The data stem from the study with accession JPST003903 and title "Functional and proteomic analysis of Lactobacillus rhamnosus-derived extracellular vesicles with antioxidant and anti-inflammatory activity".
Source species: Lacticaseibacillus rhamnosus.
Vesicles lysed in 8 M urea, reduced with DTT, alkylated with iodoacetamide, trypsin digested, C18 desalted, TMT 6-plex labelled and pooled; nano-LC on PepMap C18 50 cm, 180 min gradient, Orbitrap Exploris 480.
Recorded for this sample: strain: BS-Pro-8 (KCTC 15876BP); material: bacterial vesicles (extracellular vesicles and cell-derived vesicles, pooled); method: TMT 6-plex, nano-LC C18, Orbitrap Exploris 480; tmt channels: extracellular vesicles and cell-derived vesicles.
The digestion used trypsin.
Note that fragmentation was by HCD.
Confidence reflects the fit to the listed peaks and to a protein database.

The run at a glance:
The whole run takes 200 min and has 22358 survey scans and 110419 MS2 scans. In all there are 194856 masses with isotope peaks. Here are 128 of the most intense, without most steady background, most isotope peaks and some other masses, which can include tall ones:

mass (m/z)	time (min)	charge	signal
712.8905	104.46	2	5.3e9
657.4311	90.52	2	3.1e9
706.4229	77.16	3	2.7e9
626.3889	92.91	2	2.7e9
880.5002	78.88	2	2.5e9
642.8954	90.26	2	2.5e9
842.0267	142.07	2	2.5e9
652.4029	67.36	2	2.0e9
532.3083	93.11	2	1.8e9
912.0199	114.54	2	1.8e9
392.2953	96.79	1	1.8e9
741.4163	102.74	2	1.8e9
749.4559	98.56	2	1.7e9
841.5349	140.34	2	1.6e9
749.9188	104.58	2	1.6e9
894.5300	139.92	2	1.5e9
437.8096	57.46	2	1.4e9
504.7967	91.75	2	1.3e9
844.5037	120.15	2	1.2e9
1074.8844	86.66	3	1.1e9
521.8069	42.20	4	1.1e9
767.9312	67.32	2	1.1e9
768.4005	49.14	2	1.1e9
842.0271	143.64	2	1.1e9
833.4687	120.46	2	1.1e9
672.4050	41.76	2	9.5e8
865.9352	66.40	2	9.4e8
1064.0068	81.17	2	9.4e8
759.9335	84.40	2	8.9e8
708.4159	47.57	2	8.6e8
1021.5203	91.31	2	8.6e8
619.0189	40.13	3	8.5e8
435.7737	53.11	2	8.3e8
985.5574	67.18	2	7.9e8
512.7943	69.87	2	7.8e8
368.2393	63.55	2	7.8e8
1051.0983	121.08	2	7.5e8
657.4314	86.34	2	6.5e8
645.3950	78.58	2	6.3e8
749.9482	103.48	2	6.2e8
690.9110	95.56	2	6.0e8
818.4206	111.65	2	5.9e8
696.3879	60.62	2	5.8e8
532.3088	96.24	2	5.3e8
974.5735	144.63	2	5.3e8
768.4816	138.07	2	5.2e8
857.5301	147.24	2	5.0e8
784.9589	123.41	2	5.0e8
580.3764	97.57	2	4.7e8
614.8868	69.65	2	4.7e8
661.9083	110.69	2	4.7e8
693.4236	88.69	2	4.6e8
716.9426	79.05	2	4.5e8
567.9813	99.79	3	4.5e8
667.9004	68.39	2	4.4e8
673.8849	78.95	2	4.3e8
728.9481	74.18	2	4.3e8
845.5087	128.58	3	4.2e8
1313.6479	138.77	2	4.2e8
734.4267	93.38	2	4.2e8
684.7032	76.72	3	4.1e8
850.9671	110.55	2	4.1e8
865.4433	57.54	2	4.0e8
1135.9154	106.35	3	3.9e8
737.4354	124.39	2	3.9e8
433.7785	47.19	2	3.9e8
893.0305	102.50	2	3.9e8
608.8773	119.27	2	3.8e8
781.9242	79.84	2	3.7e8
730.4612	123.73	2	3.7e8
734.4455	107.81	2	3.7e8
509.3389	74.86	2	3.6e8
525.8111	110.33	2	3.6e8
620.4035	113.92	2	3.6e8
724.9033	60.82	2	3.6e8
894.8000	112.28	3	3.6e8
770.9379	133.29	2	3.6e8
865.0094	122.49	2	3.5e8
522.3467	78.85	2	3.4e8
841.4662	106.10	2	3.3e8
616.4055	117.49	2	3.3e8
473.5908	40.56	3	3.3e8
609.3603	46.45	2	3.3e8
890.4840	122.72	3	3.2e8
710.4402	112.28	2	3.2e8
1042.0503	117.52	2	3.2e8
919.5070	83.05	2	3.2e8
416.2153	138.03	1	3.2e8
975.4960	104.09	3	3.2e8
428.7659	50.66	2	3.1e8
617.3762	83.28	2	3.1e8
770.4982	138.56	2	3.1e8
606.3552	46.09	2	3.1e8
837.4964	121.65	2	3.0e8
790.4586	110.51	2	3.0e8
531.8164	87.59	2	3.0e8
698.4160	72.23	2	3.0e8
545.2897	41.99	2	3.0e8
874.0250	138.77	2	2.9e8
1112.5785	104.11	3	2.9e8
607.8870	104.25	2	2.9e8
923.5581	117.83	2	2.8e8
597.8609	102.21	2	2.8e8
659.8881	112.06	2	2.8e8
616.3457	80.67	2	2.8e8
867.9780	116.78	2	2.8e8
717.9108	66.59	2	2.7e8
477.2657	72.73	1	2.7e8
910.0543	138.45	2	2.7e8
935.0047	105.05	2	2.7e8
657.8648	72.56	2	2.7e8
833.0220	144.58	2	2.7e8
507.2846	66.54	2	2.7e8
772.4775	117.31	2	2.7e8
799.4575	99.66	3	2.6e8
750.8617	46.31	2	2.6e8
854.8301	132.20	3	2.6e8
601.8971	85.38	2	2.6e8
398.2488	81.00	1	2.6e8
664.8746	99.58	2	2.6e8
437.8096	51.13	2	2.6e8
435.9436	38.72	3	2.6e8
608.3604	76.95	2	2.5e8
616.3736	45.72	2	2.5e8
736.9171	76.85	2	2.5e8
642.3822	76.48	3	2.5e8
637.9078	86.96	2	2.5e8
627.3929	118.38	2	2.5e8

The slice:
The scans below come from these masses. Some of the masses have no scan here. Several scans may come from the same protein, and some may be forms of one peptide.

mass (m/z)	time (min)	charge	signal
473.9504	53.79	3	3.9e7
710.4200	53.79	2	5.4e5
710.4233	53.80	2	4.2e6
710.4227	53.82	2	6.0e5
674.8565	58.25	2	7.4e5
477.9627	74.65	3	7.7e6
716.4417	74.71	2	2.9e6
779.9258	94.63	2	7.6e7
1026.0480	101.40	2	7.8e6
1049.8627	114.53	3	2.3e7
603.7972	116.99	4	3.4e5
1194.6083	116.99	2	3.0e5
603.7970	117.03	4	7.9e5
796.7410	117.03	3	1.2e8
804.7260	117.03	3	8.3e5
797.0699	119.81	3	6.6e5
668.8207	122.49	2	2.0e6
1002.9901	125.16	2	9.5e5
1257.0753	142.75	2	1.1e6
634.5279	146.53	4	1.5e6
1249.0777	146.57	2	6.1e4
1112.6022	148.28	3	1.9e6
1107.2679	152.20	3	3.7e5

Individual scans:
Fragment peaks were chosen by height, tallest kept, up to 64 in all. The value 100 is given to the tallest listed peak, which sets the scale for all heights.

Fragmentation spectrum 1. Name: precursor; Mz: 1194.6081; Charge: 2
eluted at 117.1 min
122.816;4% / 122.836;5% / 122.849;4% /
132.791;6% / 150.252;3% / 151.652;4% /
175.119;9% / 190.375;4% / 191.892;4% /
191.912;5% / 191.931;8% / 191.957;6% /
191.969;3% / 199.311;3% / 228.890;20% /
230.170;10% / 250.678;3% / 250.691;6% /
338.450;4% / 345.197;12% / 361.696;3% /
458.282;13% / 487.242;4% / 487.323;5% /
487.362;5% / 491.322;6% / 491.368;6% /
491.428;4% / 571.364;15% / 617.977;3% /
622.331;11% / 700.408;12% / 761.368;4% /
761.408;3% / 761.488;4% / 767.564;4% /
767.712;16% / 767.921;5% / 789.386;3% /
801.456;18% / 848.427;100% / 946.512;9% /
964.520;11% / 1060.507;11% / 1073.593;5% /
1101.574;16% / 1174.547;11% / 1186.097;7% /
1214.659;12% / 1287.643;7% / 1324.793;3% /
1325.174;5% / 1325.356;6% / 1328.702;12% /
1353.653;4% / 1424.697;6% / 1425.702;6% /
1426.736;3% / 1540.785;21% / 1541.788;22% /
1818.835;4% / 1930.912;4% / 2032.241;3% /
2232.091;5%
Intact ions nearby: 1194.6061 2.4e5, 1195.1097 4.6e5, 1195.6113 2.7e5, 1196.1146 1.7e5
Identified fragments: 175.119 y1 +R | 622.331 y5 | 848.427 y7 +PE | 1060.507 y9 +PD | 1174.547 y10 +N | 1287.643 y11 +L | 1424.697 y12 +H | 345.197 b1 +(+229.16)-D | 458.282 b2 +L | 571.364 b3 +I | 700.408 b4 +E | 801.456 b5 +T | 964.520 b6 +Y | 1101.574 b7 +H | 1214.659 b8 +L | 1328.702 b9 +N | 1540.785 b11 +PD | 946.512 b6-H2O | 1186.097 parent-NH3++ | 230.170 cleaved tag | 1425.702 y12 iso1 | 1541.788 b11 iso1
Peptide call: (+229.16)-DLIETYHLNPDPEGYNLR - 99%

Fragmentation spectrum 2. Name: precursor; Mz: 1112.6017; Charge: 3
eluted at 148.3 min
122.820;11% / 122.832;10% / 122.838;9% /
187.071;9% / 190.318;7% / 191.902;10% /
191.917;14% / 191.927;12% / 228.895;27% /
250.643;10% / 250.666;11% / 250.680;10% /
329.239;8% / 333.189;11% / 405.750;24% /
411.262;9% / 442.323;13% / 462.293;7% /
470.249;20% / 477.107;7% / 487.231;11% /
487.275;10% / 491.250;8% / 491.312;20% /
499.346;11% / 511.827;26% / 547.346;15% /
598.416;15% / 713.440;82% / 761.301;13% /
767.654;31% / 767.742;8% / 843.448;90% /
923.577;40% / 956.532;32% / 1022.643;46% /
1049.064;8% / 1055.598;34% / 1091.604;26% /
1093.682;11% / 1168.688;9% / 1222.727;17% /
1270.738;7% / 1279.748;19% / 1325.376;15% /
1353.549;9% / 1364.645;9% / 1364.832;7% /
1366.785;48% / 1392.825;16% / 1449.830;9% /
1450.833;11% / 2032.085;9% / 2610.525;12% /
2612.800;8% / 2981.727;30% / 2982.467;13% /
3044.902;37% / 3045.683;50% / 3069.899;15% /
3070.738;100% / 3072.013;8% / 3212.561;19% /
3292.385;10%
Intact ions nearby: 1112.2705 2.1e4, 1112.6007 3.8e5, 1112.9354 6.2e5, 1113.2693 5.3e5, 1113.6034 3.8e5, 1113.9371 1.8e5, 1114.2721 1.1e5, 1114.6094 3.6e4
Identified fragments: 333.189 y3 +SAR | 470.249 y4 +H | 843.448 y7 +PYI | 956.532 y8 +L | 1055.598 y9 +V | 1168.688 y10 +I | 1366.785 y12 +PT | 329.239 b1 +(+229.16)-V | 442.323 b2 +L | 499.346 b3 +G | 598.416 b4 +V | 713.440 b5 +D | 923.577 b7 +PL | 1022.643 b8 +V | 1093.682 b9 +A | 1222.727 b10 +E | 1279.748 b11 +G | 1392.825 b12 +I | 1449.830 y13-CH4SO | 1364.832 a12 | 187.071 EG internal | 411.262 PTIV internal | 1450.833 y13-CH4SO iso1
Peptide call: (+229.16)-VLGVDPLVAEGIGEEDM(+15.99)PTIVLPYIHSAR - 99%

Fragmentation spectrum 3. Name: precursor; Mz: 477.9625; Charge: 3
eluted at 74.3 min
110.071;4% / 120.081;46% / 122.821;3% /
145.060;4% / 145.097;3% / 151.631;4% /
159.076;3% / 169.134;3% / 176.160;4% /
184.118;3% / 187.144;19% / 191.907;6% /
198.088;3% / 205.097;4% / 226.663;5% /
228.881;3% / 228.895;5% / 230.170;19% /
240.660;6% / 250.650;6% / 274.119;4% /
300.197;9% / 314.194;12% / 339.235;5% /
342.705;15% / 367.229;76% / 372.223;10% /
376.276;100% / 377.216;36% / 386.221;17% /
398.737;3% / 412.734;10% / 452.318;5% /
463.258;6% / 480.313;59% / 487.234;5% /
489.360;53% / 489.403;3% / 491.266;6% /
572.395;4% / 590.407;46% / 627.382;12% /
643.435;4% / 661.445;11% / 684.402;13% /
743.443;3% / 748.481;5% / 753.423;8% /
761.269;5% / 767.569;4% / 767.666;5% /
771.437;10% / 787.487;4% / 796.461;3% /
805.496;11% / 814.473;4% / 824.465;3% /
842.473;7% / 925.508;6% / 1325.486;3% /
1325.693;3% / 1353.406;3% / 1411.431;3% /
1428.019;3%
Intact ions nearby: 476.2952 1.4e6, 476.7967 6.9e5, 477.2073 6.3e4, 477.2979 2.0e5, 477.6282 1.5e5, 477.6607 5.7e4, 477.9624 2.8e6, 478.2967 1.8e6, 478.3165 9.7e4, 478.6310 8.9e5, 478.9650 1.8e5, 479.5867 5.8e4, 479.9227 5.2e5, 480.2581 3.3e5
Identified fragments: 376.276 y1 +K(+229.16) | 489.360 y2 +I | 590.407 y3 +T | 661.445 y4 +A | 748.481 y5 +S | 805.496 y6 +G | 367.229 b1 +(+229.16)-H | 184.118 b1++ | 480.313 b2 +I | 240.660 b2++ | 627.382 b3 +F | 314.194 b3++ | 684.402 b4 +G | 342.705 b4++ | 771.437 b5 +S | 386.221 b5++ | 842.473 b6 +A | 572.395 y3-H2O | 643.435 y4-H2O | 787.487 y6-H2O | 753.423 b5-H2O | 377.216 b5-H2O++ | 824.465 b6-H2O | 412.734 b6-H2O++ | 925.508 b7-H2O | 463.258 b7-H2O++ | 339.235 a1 | 452.318 a2 | 743.443 a5 | 814.473 a6 | 145.060 GS internal | 159.076 SA internal | 205.097 FG internal | 110.071 Imm-H | 120.081 Imm-F | 230.170 cleaved tag
Peptide call: (+229.16)-HIFGSATIK(+229.16) - 99%

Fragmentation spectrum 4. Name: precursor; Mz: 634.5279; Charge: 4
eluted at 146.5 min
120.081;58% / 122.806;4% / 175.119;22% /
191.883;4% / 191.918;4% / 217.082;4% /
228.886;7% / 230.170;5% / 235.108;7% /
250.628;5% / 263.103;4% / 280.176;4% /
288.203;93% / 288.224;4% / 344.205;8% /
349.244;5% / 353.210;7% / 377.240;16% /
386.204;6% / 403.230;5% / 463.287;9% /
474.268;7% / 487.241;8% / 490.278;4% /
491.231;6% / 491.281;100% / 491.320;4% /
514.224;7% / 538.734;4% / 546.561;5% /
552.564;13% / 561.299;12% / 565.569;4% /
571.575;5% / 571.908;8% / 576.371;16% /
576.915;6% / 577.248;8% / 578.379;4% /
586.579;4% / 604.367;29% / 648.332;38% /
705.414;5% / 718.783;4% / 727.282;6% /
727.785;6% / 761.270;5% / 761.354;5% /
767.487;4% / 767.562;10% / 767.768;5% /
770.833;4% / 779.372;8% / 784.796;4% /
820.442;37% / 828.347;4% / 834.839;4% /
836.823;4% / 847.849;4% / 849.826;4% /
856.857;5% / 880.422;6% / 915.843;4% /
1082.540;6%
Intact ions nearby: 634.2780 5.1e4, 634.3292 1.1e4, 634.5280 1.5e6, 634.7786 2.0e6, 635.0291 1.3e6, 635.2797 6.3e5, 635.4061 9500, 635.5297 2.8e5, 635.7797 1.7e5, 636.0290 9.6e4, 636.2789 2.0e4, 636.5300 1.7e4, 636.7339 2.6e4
Identified fragments: 175.119 y1 +R | 288.203 y2 +L | 403.230 y3 +D | 474.268 y4 +A | 561.299 y5 +S | 648.332 y6 +S | 779.372 y7 +M | 880.422 y8 +T | 727.282 y13++ | 784.796 y14++ +D | 915.843 y16++ +DF | 377.240 b1 +(+229.16)-F | 491.281 b2 +N | 604.367 b3 +I | 705.414 b4 +T | 820.442 b5 +D | 1082.540 b7 +FD | 386.204 y3-NH3 | 349.244 a1 | 463.287 a2 | 576.371 a3 | 217.082 TD internal | 235.108 DF-CO internal | 263.103 DF internal | 120.081 Imm-F | 230.170 cleaved tag | 727.785 y13++ iso1
Peptide call: (+229.16)-FNITDFDFASDDTMSSADLR and a calcium ion in place of two protons (+37.947 Da), position not fixed by the fragments - 90%

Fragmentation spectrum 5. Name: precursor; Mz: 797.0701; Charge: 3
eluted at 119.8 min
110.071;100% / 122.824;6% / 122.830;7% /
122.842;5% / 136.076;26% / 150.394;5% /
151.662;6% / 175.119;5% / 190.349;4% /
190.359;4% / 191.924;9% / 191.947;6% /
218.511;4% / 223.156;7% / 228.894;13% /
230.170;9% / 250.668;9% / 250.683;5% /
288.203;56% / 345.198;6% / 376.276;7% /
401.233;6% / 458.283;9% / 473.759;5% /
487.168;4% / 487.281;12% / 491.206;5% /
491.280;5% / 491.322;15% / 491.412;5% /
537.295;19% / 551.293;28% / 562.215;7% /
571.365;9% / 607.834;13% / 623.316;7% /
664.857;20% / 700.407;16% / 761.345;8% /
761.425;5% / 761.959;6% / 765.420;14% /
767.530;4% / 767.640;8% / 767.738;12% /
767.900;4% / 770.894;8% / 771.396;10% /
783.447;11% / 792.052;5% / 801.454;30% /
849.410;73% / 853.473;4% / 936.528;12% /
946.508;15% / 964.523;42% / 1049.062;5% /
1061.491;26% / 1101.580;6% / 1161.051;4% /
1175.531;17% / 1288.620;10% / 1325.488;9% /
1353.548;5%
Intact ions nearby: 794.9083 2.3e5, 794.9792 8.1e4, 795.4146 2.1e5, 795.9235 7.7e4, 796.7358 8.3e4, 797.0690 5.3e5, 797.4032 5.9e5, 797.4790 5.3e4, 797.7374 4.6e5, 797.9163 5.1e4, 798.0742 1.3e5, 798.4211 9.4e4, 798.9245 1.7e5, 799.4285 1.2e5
Relative to scan 1, this peptide measures about 0.99 Da heavier. Shared peaks include scan 1's b1, b2, b3, b4, b5, b6, b7 and y1. Shifted by that mass: scan 1's y5 to 623.316, y7 to 849.410, y9 to 1061.491, y10 to 1175.531, y11 to 1288.620.
Identified fragments: 175.119 y1 +R | 288.203 y2 +L | 623.316 y5 +GYN(+0.98) | 849.410 y7 +PE | 1061.491 y9 +PD | 1175.531 y10 +N | 1288.620 y11 +L | 345.198 b1 +(+229.16)-D | 458.283 b2 +L | 571.365 b3 +I | 700.407 b4 +E | 801.454 b5 +T | 964.523 b6 +Y | 1101.580 b7 +H | 551.293 b7++ | 607.834 b8++ +L | 664.857 b9++ +N | 770.894 b11++ +PD | 783.447 b5-H2O | 946.508 b6-H2O | 936.528 a6 | 562.215 PEGYN(+0.98) internal | 110.071 Imm-H | 136.076 Imm-Y | 230.170 cleaved tag | 771.396 b11++ iso1
Peptide call: (+229.16)-DLIETYHLNPDPEGYN(+0.98)LR - 98%

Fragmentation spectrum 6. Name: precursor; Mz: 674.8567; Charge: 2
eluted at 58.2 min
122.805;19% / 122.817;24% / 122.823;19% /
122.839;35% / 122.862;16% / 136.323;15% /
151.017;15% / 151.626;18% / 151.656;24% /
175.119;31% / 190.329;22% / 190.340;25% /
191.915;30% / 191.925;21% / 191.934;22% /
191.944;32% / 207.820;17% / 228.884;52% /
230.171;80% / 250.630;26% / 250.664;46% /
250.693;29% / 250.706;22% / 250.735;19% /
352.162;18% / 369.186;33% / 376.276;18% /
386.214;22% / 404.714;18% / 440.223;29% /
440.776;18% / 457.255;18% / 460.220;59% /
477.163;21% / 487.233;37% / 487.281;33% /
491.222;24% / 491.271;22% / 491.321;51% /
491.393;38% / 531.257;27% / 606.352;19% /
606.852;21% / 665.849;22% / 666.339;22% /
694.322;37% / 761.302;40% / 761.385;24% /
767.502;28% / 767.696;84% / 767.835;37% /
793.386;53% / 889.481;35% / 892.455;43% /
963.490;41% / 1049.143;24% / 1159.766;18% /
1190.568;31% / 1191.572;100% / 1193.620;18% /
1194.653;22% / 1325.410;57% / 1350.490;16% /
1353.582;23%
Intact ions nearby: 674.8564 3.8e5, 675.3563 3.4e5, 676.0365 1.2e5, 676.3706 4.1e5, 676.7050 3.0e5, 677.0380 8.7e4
Identified fragments: 175.119 y1 +R | 386.214 y3 +PN | 889.481 y8 | 460.220 b2 +(+229.16)-DD | 531.257 b3 +A | 694.322 b4 +Y | 793.386 b5 +V | 892.455 b6 +V | 963.490 b7 +A | 369.186 y3-NH3 | 440.223 y4-NH3 | 665.849 parent-H2O++ | 666.339 parent-NH3++ | 230.171 cleaved tag
Peptide call: (+229.16)-DDAYVVAPNR - 99%

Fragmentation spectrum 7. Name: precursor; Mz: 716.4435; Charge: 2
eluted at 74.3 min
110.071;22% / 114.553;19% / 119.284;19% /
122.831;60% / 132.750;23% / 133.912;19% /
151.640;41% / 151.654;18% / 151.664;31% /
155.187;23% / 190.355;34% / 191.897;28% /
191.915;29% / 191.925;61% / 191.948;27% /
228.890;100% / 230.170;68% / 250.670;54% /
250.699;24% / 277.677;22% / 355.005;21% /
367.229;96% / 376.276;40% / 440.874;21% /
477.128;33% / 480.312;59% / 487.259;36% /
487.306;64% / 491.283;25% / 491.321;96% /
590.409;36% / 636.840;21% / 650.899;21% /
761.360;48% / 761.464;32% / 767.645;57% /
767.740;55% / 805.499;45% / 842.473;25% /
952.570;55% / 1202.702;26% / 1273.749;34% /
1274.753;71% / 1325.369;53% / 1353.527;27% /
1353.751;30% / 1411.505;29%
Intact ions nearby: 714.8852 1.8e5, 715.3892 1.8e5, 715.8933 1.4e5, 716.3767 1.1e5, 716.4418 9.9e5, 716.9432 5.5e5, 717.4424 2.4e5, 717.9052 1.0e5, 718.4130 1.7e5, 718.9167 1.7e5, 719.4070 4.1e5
The same neutral mass as scan 3, at another charge and at about the same time. Shared peaks include that scan's b1, b2, b6, y1, y3 and y6.
Identified fragments: 376.276 y1 +K(+229.16) | 590.409 y3 +TI | 805.499 y6 +GSA | 952.570 y7 +F | 367.229 b1 +(+229.16)-H | 480.312 b2 +I | 842.473 b6 | 110.071 Imm-H | 230.170 cleaved tag
Peptide call: (+229.16)-HIFGSATIK(+229.16) - 98%

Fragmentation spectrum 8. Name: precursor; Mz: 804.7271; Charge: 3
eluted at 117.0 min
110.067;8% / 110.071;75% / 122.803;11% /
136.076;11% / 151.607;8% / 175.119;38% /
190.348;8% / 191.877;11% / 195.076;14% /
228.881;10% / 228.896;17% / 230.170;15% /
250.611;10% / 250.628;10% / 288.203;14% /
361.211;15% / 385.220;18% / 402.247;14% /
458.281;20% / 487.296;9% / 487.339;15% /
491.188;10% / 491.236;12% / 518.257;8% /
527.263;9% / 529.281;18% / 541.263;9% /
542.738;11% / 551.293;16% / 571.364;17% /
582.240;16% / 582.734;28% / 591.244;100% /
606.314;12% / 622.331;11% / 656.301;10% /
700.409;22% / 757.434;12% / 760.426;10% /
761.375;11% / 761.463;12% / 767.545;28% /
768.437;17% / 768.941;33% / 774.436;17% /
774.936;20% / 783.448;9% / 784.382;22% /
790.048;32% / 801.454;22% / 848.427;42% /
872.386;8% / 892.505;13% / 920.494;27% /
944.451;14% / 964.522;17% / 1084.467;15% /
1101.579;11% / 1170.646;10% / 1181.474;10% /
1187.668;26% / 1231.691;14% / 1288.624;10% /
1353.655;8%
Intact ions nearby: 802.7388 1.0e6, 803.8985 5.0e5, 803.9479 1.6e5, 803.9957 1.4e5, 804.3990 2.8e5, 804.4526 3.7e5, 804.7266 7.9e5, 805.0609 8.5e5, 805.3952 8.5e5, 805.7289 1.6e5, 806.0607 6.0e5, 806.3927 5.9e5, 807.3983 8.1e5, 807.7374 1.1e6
Relative to scan 1, this peptide measures about 23.96 Da heavier. Recurring here: scan 1's b2, b3, b4, b5, b6, b7, y1 and y5. Moved by the same mass: scan 1's y7 to 872.386, y9 to 1084.467.
Identified fragments: 175.119 y1 +R | 288.203 y2 +L | 402.247 y3 +N | 622.331 y5 +GY | 872.386 y7 +PE(+23.96) | 1084.467 y9 +PD | 542.738 y9++ | 656.301 y11++ +LN | 458.281 b2 +(+229.16)-DL | 571.364 b3 +I | 700.409 b4 +E | 801.454 b5 +T | 964.522 b6 +Y | 1101.579 b7 +H | 551.293 b7++ | 385.220 y3-NH3 | 1181.474 y10-NH3 | 591.244 y10-NH3++ | 783.448 b5-H2O | 110.071 Imm-H | 136.076 Imm-Y | 230.170 cleaved tag
Peptide call: (+229.16)-DLIETYHLNPDPEGYNLR and an aluminium ion in place of three protons (+23.958 Da), position not fixed by the fragments - 90%

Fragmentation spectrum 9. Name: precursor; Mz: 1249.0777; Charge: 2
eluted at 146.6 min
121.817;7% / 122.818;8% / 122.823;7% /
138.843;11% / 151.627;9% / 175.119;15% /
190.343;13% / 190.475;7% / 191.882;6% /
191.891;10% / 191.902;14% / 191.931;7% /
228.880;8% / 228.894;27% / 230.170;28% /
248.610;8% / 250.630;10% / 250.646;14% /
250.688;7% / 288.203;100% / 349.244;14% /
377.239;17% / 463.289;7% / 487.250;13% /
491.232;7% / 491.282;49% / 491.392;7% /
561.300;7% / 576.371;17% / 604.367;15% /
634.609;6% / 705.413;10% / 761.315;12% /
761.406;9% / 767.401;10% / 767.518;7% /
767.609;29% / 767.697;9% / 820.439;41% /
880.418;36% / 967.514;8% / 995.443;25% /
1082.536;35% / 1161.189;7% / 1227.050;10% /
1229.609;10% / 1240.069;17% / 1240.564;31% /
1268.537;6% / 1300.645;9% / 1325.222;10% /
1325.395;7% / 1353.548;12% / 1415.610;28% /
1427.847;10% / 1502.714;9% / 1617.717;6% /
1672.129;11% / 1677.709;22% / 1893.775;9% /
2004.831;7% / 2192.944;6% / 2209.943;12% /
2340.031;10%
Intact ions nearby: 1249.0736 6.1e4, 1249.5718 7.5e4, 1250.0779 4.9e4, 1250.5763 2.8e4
Compared with scan 4, this peptide measures about 37.94 Da lighter. Shared peaks include scan 4's b3, b4, b5, b7, y1, y2, y5 and y8.
Identified fragments: 175.119 y1 +R | 288.203 y2 +L | 561.300 y5 +SAD | 880.418 y8 +TMS | 995.443 y9 +D | 1268.537 y12 +ASD | 1415.610 y13 +F | 1677.709 y15 +FD | 1893.775 y17 +TD | 377.239 b1 +(+229.16)-F | 491.282 b2 +N | 604.367 b3 +I | 705.413 b4 +T | 820.439 b5 +D | 967.514 b6 +F | 1082.536 b7 +D | 1229.609 b8 +F | 1300.645 b9 +A | 1502.714 b11 +SD | 1617.717 b12 +D | 2209.943 b18 | 349.244 a1 | 463.289 a2 | 576.371 a3 | 1240.069 parent-H2O++ | 1240.564 parent-NH3++ | 230.170 cleaved tag
Peptide call: (+229.16)-FNITDFDFASDDTMSSADLR - 99%

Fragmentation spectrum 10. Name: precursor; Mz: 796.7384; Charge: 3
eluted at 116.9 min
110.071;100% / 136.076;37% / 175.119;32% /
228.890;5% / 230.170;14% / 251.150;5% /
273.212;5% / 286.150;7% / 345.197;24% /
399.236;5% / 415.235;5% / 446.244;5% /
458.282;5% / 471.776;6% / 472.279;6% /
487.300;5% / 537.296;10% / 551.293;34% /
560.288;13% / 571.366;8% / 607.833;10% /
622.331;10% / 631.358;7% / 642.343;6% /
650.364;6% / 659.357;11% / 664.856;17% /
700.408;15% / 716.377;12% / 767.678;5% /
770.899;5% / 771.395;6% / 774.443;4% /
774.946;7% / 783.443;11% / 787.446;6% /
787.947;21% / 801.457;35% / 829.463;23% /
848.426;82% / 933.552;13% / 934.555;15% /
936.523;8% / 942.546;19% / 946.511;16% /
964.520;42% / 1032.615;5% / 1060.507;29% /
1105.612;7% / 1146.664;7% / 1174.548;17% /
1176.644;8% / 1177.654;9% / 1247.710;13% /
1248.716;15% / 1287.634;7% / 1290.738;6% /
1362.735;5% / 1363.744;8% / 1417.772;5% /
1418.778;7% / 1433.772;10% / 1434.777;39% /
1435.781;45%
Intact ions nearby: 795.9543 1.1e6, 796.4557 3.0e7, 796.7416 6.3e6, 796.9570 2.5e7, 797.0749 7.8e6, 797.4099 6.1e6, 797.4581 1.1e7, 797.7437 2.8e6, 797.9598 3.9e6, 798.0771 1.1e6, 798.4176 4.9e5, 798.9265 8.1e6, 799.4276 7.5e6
Same neutral mass as scan 1, in a different charge state and at about the same time. Shared peaks include that scan's b5, b6, y1, y5, y7, y9, y10 and y11.
Identified fragments: 175.119 y1 +R | 622.331 y5 | 848.426 y7 +PE | 1060.507 y9 +PD | 1174.548 y10 +N | 1287.634 y11 +L | 345.197 b1 +(+229.16)-D | 458.282 b2 +L | 571.366 b3 +I | 700.408 b4 +E | 801.457 b5 +T | 964.520 b6 +Y | 551.293 b7++ +H | 607.833 b8++ +L | 664.856 b9++ +N | 770.899 b11++ +PD | 783.443 b5-H2O | 946.511 b6-H2O | 936.523 a6 | 251.150 HL internal | 110.071 Imm-H | 136.076 Imm-Y | 230.170 cleaved tag | 771.395 b11++ iso1
Peptide call: (+229.16)-DLIETYHLNPDPEGYNLR - 99%

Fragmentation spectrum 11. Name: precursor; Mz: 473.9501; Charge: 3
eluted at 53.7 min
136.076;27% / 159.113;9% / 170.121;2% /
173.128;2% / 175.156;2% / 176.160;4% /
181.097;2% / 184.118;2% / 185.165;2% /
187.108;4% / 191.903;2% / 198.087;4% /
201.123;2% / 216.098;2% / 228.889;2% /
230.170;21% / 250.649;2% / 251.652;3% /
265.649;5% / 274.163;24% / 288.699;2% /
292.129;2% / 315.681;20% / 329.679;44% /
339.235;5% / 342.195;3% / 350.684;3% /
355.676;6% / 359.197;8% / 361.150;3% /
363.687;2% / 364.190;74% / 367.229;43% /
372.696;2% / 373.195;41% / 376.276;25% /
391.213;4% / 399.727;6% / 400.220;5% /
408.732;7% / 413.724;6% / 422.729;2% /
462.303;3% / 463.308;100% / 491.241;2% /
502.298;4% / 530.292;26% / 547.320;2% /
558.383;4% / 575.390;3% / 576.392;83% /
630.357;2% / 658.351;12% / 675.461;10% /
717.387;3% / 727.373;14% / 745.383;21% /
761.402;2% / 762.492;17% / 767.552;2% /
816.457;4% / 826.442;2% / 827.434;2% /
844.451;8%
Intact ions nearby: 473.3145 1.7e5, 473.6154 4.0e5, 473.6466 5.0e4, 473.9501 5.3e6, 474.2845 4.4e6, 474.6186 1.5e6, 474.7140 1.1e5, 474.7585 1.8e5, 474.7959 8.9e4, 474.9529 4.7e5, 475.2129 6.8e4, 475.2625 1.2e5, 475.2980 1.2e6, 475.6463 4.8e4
Identified fragments: 376.276 y1 +K(+229.16) | 463.308 y2 +S | 576.392 y3 +L | 288.699 y3++ | 675.461 y4 +V | 762.492 y5 +S | 367.229 b1 +(+229.16)-H | 184.118 b1++ | 530.292 b2 +Y | 265.649 b2++ | 658.351 b3 +Q | 329.679 b3++ | 745.383 b4 +S | 373.195 b4++ | 844.451 b5 +V | 422.729 b5++ | 558.383 y3-H2O | 727.373 b4-H2O | 364.190 b4-H2O++ | 826.442 b5-H2O | 413.724 b5-H2O++ | 339.235 a1 | 502.298 a2 | 630.357 a3 | 717.387 a4 | 816.457 a5 | 159.113 SV-CO internal | 173.128 LS-CO internal | 187.108 SV internal | 198.087 QS-H2O internal | 201.123 LS internal | 216.098 QS internal | 292.129 YQ internal | 136.076 Imm-Y | 230.170 cleaved tag
Peptide call: (+229.16)-HYQSVLSK(+229.16) - 99%

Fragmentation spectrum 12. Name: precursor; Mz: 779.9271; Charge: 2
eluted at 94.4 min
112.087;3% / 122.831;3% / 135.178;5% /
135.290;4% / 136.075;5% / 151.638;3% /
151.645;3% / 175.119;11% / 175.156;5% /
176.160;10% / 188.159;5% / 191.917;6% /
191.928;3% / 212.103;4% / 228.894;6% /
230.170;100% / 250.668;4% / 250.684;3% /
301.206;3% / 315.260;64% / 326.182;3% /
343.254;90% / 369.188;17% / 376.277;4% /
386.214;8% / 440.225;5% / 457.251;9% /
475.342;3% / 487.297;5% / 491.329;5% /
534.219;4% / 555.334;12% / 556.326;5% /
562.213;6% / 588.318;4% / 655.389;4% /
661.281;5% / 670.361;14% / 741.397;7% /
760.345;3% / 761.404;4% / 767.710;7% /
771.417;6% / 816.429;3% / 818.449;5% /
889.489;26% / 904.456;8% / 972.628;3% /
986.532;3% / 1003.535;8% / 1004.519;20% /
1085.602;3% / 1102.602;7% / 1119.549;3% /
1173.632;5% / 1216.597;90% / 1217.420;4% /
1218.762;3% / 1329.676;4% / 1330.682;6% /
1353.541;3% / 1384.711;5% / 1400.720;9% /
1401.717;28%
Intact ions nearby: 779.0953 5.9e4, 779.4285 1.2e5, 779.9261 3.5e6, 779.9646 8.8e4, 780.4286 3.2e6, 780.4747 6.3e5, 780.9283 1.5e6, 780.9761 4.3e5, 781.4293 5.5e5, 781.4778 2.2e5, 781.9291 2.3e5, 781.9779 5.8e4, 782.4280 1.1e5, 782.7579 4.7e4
Compared with scan 6, this peptide measures about 210.14 Da heavier. Shared peaks include scan 6's y1, y3 and y8. Moved by the same mass: that scan's b2 to 670.361 (b4 here), b3 to 741.397 (b5 here), b4 to 904.456 (b6 here), b5 to 1003.535 (b7 here), b6 to 1102.602 (b8 here).
Identified fragments: 175.119 y1 +R | 386.214 y3 +PN | 457.251 y4 +A | 655.389 y6 +VV | 818.449 y7 +Y | 889.489 y8 +A | 1004.519 y9 +D | 1119.549 y10 +D | 1216.597 y11 +P | 343.254 b1 +(+229.16)-I | 555.334 b3 +PD | 670.361 b4 +D | 741.397 b5 +A | 904.456 b6 +Y | 1003.535 b7 +V | 1102.602 b8 +V | 1173.632 b9 +A | 369.188 y3-NH3 | 440.225 y4-NH3 | 315.260 a1 | 771.417 parent-NH3++ | 212.103 PN internal | 562.213 PDDAY internal | 661.281 PDDAYV internal | 112.087 Imm-R-NH3 | 136.075 Imm-Y | 230.170 cleaved tag
Peptide call: (+229.16)-IPDDAYVVAPNR - 99%
Probably co-isolated: (+229.16)-AATDVEVAVVK(+229.16), 2+, precursor 780.47. Ions: 376.277 y1 | 475.342 y2 | 588.318 b4 | 816.429 b6 | 972.628 y7 | 986.532 b8 | 1085.602 b9

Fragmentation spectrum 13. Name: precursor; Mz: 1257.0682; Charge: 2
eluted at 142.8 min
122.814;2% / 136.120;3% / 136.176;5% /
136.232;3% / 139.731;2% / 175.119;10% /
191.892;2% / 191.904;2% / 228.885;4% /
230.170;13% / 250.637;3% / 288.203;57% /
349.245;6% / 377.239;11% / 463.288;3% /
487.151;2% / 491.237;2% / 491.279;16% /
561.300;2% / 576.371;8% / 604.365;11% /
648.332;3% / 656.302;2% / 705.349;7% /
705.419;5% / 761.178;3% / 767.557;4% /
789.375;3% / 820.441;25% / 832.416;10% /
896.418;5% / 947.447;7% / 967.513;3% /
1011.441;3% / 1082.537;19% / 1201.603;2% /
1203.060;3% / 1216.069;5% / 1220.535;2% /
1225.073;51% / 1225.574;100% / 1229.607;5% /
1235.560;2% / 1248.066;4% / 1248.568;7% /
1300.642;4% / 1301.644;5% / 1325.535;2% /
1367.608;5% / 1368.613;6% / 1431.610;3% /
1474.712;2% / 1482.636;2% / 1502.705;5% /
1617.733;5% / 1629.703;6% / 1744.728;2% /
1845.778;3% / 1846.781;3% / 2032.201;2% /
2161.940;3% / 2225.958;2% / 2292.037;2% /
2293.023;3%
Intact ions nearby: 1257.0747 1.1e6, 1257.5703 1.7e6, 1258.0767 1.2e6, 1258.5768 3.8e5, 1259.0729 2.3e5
Compared with scan 9, this peptide measures about 15.98 Da heavier. Recurring here: scan 9's b7, b8, b9, b11, b12, y1, y2 and y5. Moved by the same mass: that scan's b18 to 2225.958, y8 to 896.418, y9 to 1011.441, y13 to 1431.610.
Identified fragments: 175.119 y1 +R | 288.203 y2 +L | 561.300 y5 +SAD | 648.332 y6 +S | 896.418 y8 +TM(+15.99) | 1011.441 y9 +D | 1431.610 y13 | 377.239 b1 +(+229.16)-F | 491.279 b2 +N | 604.365 b3 +I | 705.419 b4 +T | 820.441 b5 +D | 967.513 b6 +F | 1082.537 b7 +D | 1229.607 b8 +F | 1300.642 b9 +A | 1502.705 b11 +SD | 1617.733 b12 +D | 2225.958 b18 | 832.416 y8-CH4SO | 947.447 y9-CH4SO | 1220.535 y12-CH4SO | 1367.608 y13-CH4SO | 1482.636 y14-CH4SO | 1629.703 y15-CH4SO | 1744.728 y16-CH4SO | 1845.778 y17-CH4SO | 2161.940 b18-CH4SO | 349.245 a1 | 463.288 a2 | 576.371 a3 | 1201.603 a8 | 1474.712 a11 | 1225.073 parent-CH4SO++ | 1248.066 parent-H2O++ | 1248.568 parent-NH3++ | 230.170 cleaved tag | 1225.574 parent-CH4SO++ iso1 | 1301.644 b9 iso1 | 1368.613 y13-CH4SO iso1 | 1846.781 y17-CH4SO iso1
Peptide call: (+229.16)-FNITDFDFASDDTM(+15.99)SSADLR - 99%

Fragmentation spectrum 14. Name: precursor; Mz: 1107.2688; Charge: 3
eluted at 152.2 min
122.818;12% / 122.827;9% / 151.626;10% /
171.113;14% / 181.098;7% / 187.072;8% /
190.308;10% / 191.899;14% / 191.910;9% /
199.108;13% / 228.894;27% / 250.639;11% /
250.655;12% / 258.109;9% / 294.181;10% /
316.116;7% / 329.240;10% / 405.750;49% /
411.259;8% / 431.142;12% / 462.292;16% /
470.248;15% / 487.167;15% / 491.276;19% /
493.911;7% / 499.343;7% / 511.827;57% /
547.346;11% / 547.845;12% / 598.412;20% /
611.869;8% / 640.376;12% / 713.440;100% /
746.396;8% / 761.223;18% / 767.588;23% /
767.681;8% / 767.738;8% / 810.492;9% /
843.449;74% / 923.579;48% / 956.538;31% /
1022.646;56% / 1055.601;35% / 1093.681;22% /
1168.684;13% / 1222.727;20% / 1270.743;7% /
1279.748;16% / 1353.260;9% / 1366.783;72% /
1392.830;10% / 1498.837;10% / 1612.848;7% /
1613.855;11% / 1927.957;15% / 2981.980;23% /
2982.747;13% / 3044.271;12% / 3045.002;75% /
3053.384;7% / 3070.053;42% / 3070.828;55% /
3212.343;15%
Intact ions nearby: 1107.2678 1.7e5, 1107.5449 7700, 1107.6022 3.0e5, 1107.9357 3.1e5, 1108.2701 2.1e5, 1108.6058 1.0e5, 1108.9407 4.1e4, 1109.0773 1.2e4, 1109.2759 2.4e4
Compared with scan 2, the neutral mass is about 16.00 Da lighter. Recurring here: scan 2's b11, b12, y4, y7, y8, y9, y10 and y12.
Identified fragments: 470.248 y4 | 746.396 y6 +YI | 843.449 y7 +P | 956.538 y8 +L | 1055.601 y9 +V | 1168.684 y10 +I | 1366.783 y12 +PT | 1612.848 y14 +DM | 1927.957 y17 +GEE | 329.240 b1 +(+229.16)-V | 499.343 b3 +LG | 598.412 b4 +V | 713.440 b5 +D | 810.492 b6 +P | 923.579 b7 +L | 1022.646 b8 +V | 1093.681 b9 +A | 1222.727 b10 +E | 1279.748 b11 +G | 1392.830 b12 +I | 171.113 LG internal | 181.098 PT-H2O internal | 187.072 EG internal | 199.108 PT internal | 258.109 AEG internal | 316.116 GEE internal | 411.259 PTIV internal | 431.142 GEED internal | 1613.855 y14 iso1
Peptide call: (+229.16)-VLGVDPLVAEGIGEEDMPTIVLPYIHSAR - 99%

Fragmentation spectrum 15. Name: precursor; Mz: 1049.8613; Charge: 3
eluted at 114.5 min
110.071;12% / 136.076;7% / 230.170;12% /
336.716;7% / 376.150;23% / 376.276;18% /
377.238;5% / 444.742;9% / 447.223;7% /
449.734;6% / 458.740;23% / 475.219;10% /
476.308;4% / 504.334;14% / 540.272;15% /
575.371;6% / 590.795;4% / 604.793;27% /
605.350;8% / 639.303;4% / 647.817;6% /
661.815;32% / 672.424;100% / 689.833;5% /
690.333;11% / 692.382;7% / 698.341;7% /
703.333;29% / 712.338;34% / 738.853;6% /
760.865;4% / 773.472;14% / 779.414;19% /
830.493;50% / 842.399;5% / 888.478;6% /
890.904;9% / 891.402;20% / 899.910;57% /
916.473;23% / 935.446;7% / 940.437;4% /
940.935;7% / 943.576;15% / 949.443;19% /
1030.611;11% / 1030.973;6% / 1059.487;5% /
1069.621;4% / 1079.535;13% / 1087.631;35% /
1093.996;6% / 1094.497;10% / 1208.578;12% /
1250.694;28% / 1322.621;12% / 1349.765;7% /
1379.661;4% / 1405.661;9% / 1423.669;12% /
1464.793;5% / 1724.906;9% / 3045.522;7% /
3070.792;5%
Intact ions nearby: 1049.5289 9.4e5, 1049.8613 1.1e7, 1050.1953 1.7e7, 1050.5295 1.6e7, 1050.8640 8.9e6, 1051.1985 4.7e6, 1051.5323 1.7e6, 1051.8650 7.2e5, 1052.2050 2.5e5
Identified fragments: 376.276 y1 +K(+229.16) | 504.334 y2 +Q | 575.371 y3 +A | 672.424 y4 +P | 336.716 y4++ | 773.472 y5 +T | 830.493 y6 +G | 943.576 y7 +L | 1030.611 y8 +S | 1087.631 y9 +G | 1250.694 y10 +Y | 1349.765 y11 +V | 1464.793 y12 +D | 1724.906 y14 +PY | 377.238 b1 +(+229.16)-F | 476.308 b2 +V | 605.350 b3 +E | 692.382 b4 +S | 779.414 b5 +S | 916.473 b6 +H | 458.740 b6++ | 1079.535 b7 +Y | 540.272 b7++ | 1208.578 b8 +E | 604.793 b8++ | 1322.621 b9 +N | 661.815 b9++ | 1423.669 b10 +T | 712.338 b10++ | 760.865 b11++ +P | 842.399 b12++ +Y | 899.910 b13++ +D | 949.443 b14++ +V | 1030.973 b15++ +Y | 1059.487 b16++ +G | 1069.621 y9-H2O | 449.734 b6-H2O++ | 1405.661 b10-H2O | 703.333 b10-H2O++ | 890.904 b13-H2O++ | 891.402 b13-NH3++ | 940.437 b14-H2O++ | 940.935 b14-NH3++ | 1093.996 b17-H2O++ | 1094.497 b17-NH3++ | 888.478 a6 | 376.150 PYD internal | 475.219 PYDV internal | 110.071 Imm-H | 136.076 Imm-Y | 230.170 cleaved tag
Peptide call: (+229.16)-FVESSHYENTPYDVYGSLGTPAQK(+229.16) - 99%

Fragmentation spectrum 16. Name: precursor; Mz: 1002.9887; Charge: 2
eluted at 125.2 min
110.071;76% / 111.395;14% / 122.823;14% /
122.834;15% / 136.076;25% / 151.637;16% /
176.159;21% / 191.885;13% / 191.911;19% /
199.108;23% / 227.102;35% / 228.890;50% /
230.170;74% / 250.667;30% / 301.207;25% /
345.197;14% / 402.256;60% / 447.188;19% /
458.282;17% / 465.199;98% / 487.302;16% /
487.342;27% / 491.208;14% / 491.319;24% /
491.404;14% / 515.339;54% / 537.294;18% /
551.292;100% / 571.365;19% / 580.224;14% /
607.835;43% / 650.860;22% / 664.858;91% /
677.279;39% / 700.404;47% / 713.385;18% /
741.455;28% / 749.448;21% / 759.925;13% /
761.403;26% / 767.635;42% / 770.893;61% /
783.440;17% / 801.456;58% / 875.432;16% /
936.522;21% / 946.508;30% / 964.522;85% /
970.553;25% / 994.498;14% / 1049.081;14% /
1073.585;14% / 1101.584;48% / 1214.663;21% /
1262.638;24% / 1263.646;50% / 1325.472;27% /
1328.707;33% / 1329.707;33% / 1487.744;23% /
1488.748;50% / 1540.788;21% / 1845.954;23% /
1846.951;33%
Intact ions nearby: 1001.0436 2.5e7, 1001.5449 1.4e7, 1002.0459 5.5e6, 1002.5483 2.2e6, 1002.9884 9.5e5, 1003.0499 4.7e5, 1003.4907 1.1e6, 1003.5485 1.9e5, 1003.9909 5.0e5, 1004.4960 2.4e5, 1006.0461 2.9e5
Against scan 10, the neutral mass is about 383.23 Da lighter. Shared peaks include scan 10's b3, b4, b5, b6, b7++, b8++, b9++ and b11++. Moved by the same mass: scan 10's y7 to 465.199 (y4 here), y9 to 677.279 (y6 here).
Identified fragments: 465.199 y4 | 580.224 y5 +D | 677.279 y6 +P | 345.197 b1 +(+229.16)-D | 458.282 b2 +L | 571.365 b3 +I | 700.404 b4 +E | 801.456 b5 +T | 964.522 b6 +Y | 1101.584 b7 +H | 551.292 b7++ | 1214.663 b8 +L | 607.835 b8++ | 1328.707 b9 +N | 664.858 b9++ | 713.385 b10++ +P | 1540.788 b11 +D | 770.893 b11++ | 447.188 y4-H2O | 783.440 b5-H2O | 946.508 b6-H2O | 875.432 b13-NH3++ | 936.522 a6 | 1073.585 a7 | 199.108 PE-CO internal | 227.102 PE internal | 110.071 Imm-H | 136.076 Imm-Y | 230.170 cleaved tag | 1329.707 b9 iso1
Peptide call: (+229.16)-DLIETYHLNPDPEGY - 99%

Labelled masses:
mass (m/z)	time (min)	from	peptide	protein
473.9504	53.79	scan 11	(+229.16)-HYQSVLSK(+229.16)	Dipeptidase (A0A508YP96)
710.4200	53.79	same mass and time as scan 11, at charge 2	(+229.16)-HYQSVLSK(+229.16)	Dipeptidase (A0A508YP96)
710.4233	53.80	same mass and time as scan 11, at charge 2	(+229.16)-HYQSVLSK(+229.16)	Dipeptidase (A0A508YP96)
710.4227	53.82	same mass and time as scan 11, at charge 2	(+229.16)-HYQSVLSK(+229.16)	Dipeptidase (A0A508YP96)
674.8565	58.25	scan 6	(+229.16)-DDAYVVAPNR	Dipeptidase (A0A508YP96)
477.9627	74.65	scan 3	(+229.16)-HIFGSATIK(+229.16)	Dipeptidase (A0A508YP96)
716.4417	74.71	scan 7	(+229.16)-HIFGSATIK(+229.16)	Dipeptidase (A0A508YP96)
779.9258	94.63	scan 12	(+229.16)-IPDDAYVVAPNR	Dipeptidase (A0A508YP96)
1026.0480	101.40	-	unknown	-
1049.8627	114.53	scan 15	(+229.16)-FVESSHYENTPYDVYGSLGTPAQK(+229.16)	Dipeptidase (A0A508YP96)
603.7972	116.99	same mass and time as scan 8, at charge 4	(+229.16)-DLIETYHLNPDPEGYNLR and an aluminium ion in place of three protons (+23.958 Da), position not fixed by the fragments	Dipeptidase (A0A508YP96)
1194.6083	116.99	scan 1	(+229.16)-DLIETYHLNPDPEGYNLR	Dipeptidase (A0A508YP96)
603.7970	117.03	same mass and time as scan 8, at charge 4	(+229.16)-DLIETYHLNPDPEGYNLR plus an aluminium ion in place of three protons (+23.958 Da), site not determined	Dipeptidase (A0A508YP96)
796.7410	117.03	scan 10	(+229.16)-DLIETYHLNPDPEGYNLR	Dipeptidase (A0A508YP96)
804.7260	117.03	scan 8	(+229.16)-DLIETYHLNPDPEGYNLR, carrying an aluminium ion in place of three protons (+23.958 Da) at an undetermined site	Dipeptidase (A0A508YP96)
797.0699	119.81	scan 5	(+229.16)-DLIETYHLNPDPEGYN(+0.98)LR	Dipeptidase (A0A508YP96)
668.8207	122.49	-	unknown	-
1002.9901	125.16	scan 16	(+229.16)-DLIETYHLNPDPEGY	Dipeptidase (A0A508YP96)
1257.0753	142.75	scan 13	(+229.16)-FNITDFDFASDDTM(+15.99)SSADLR	Dipeptidase (A0A508YP96)
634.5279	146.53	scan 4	(+229.16)-FNITDFDFASDDTMSSADLR with a calcium ion in place of two protons (+37.947 Da); the site is not settled	Dipeptidase (A0A508YP96)
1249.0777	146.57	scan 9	(+229.16)-FNITDFDFASDDTMSSADLR	Dipeptidase (A0A508YP96)
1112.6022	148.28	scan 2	(+229.16)-VLGVDPLVAEGIGEEDM(+15.99)PTIVLPYIHSAR	Dipeptidase (A0A508YP96)
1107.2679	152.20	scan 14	(+229.16)-VLGVDPLVAEGIGEEDMPTIVLPYIHSAR	Dipeptidase (A0A508YP96)

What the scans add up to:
- Scans 1, 2, 3, 4, 5, 6, 7, 8, 9, 10, 11, 12, 13, 14, 15 and 16: 9 peptides of Dipeptidase (E6L36_04890, A0A508YP96). These scans cover residues 52-59, 108-136, 181-239 and 285-308 of its 469 residues.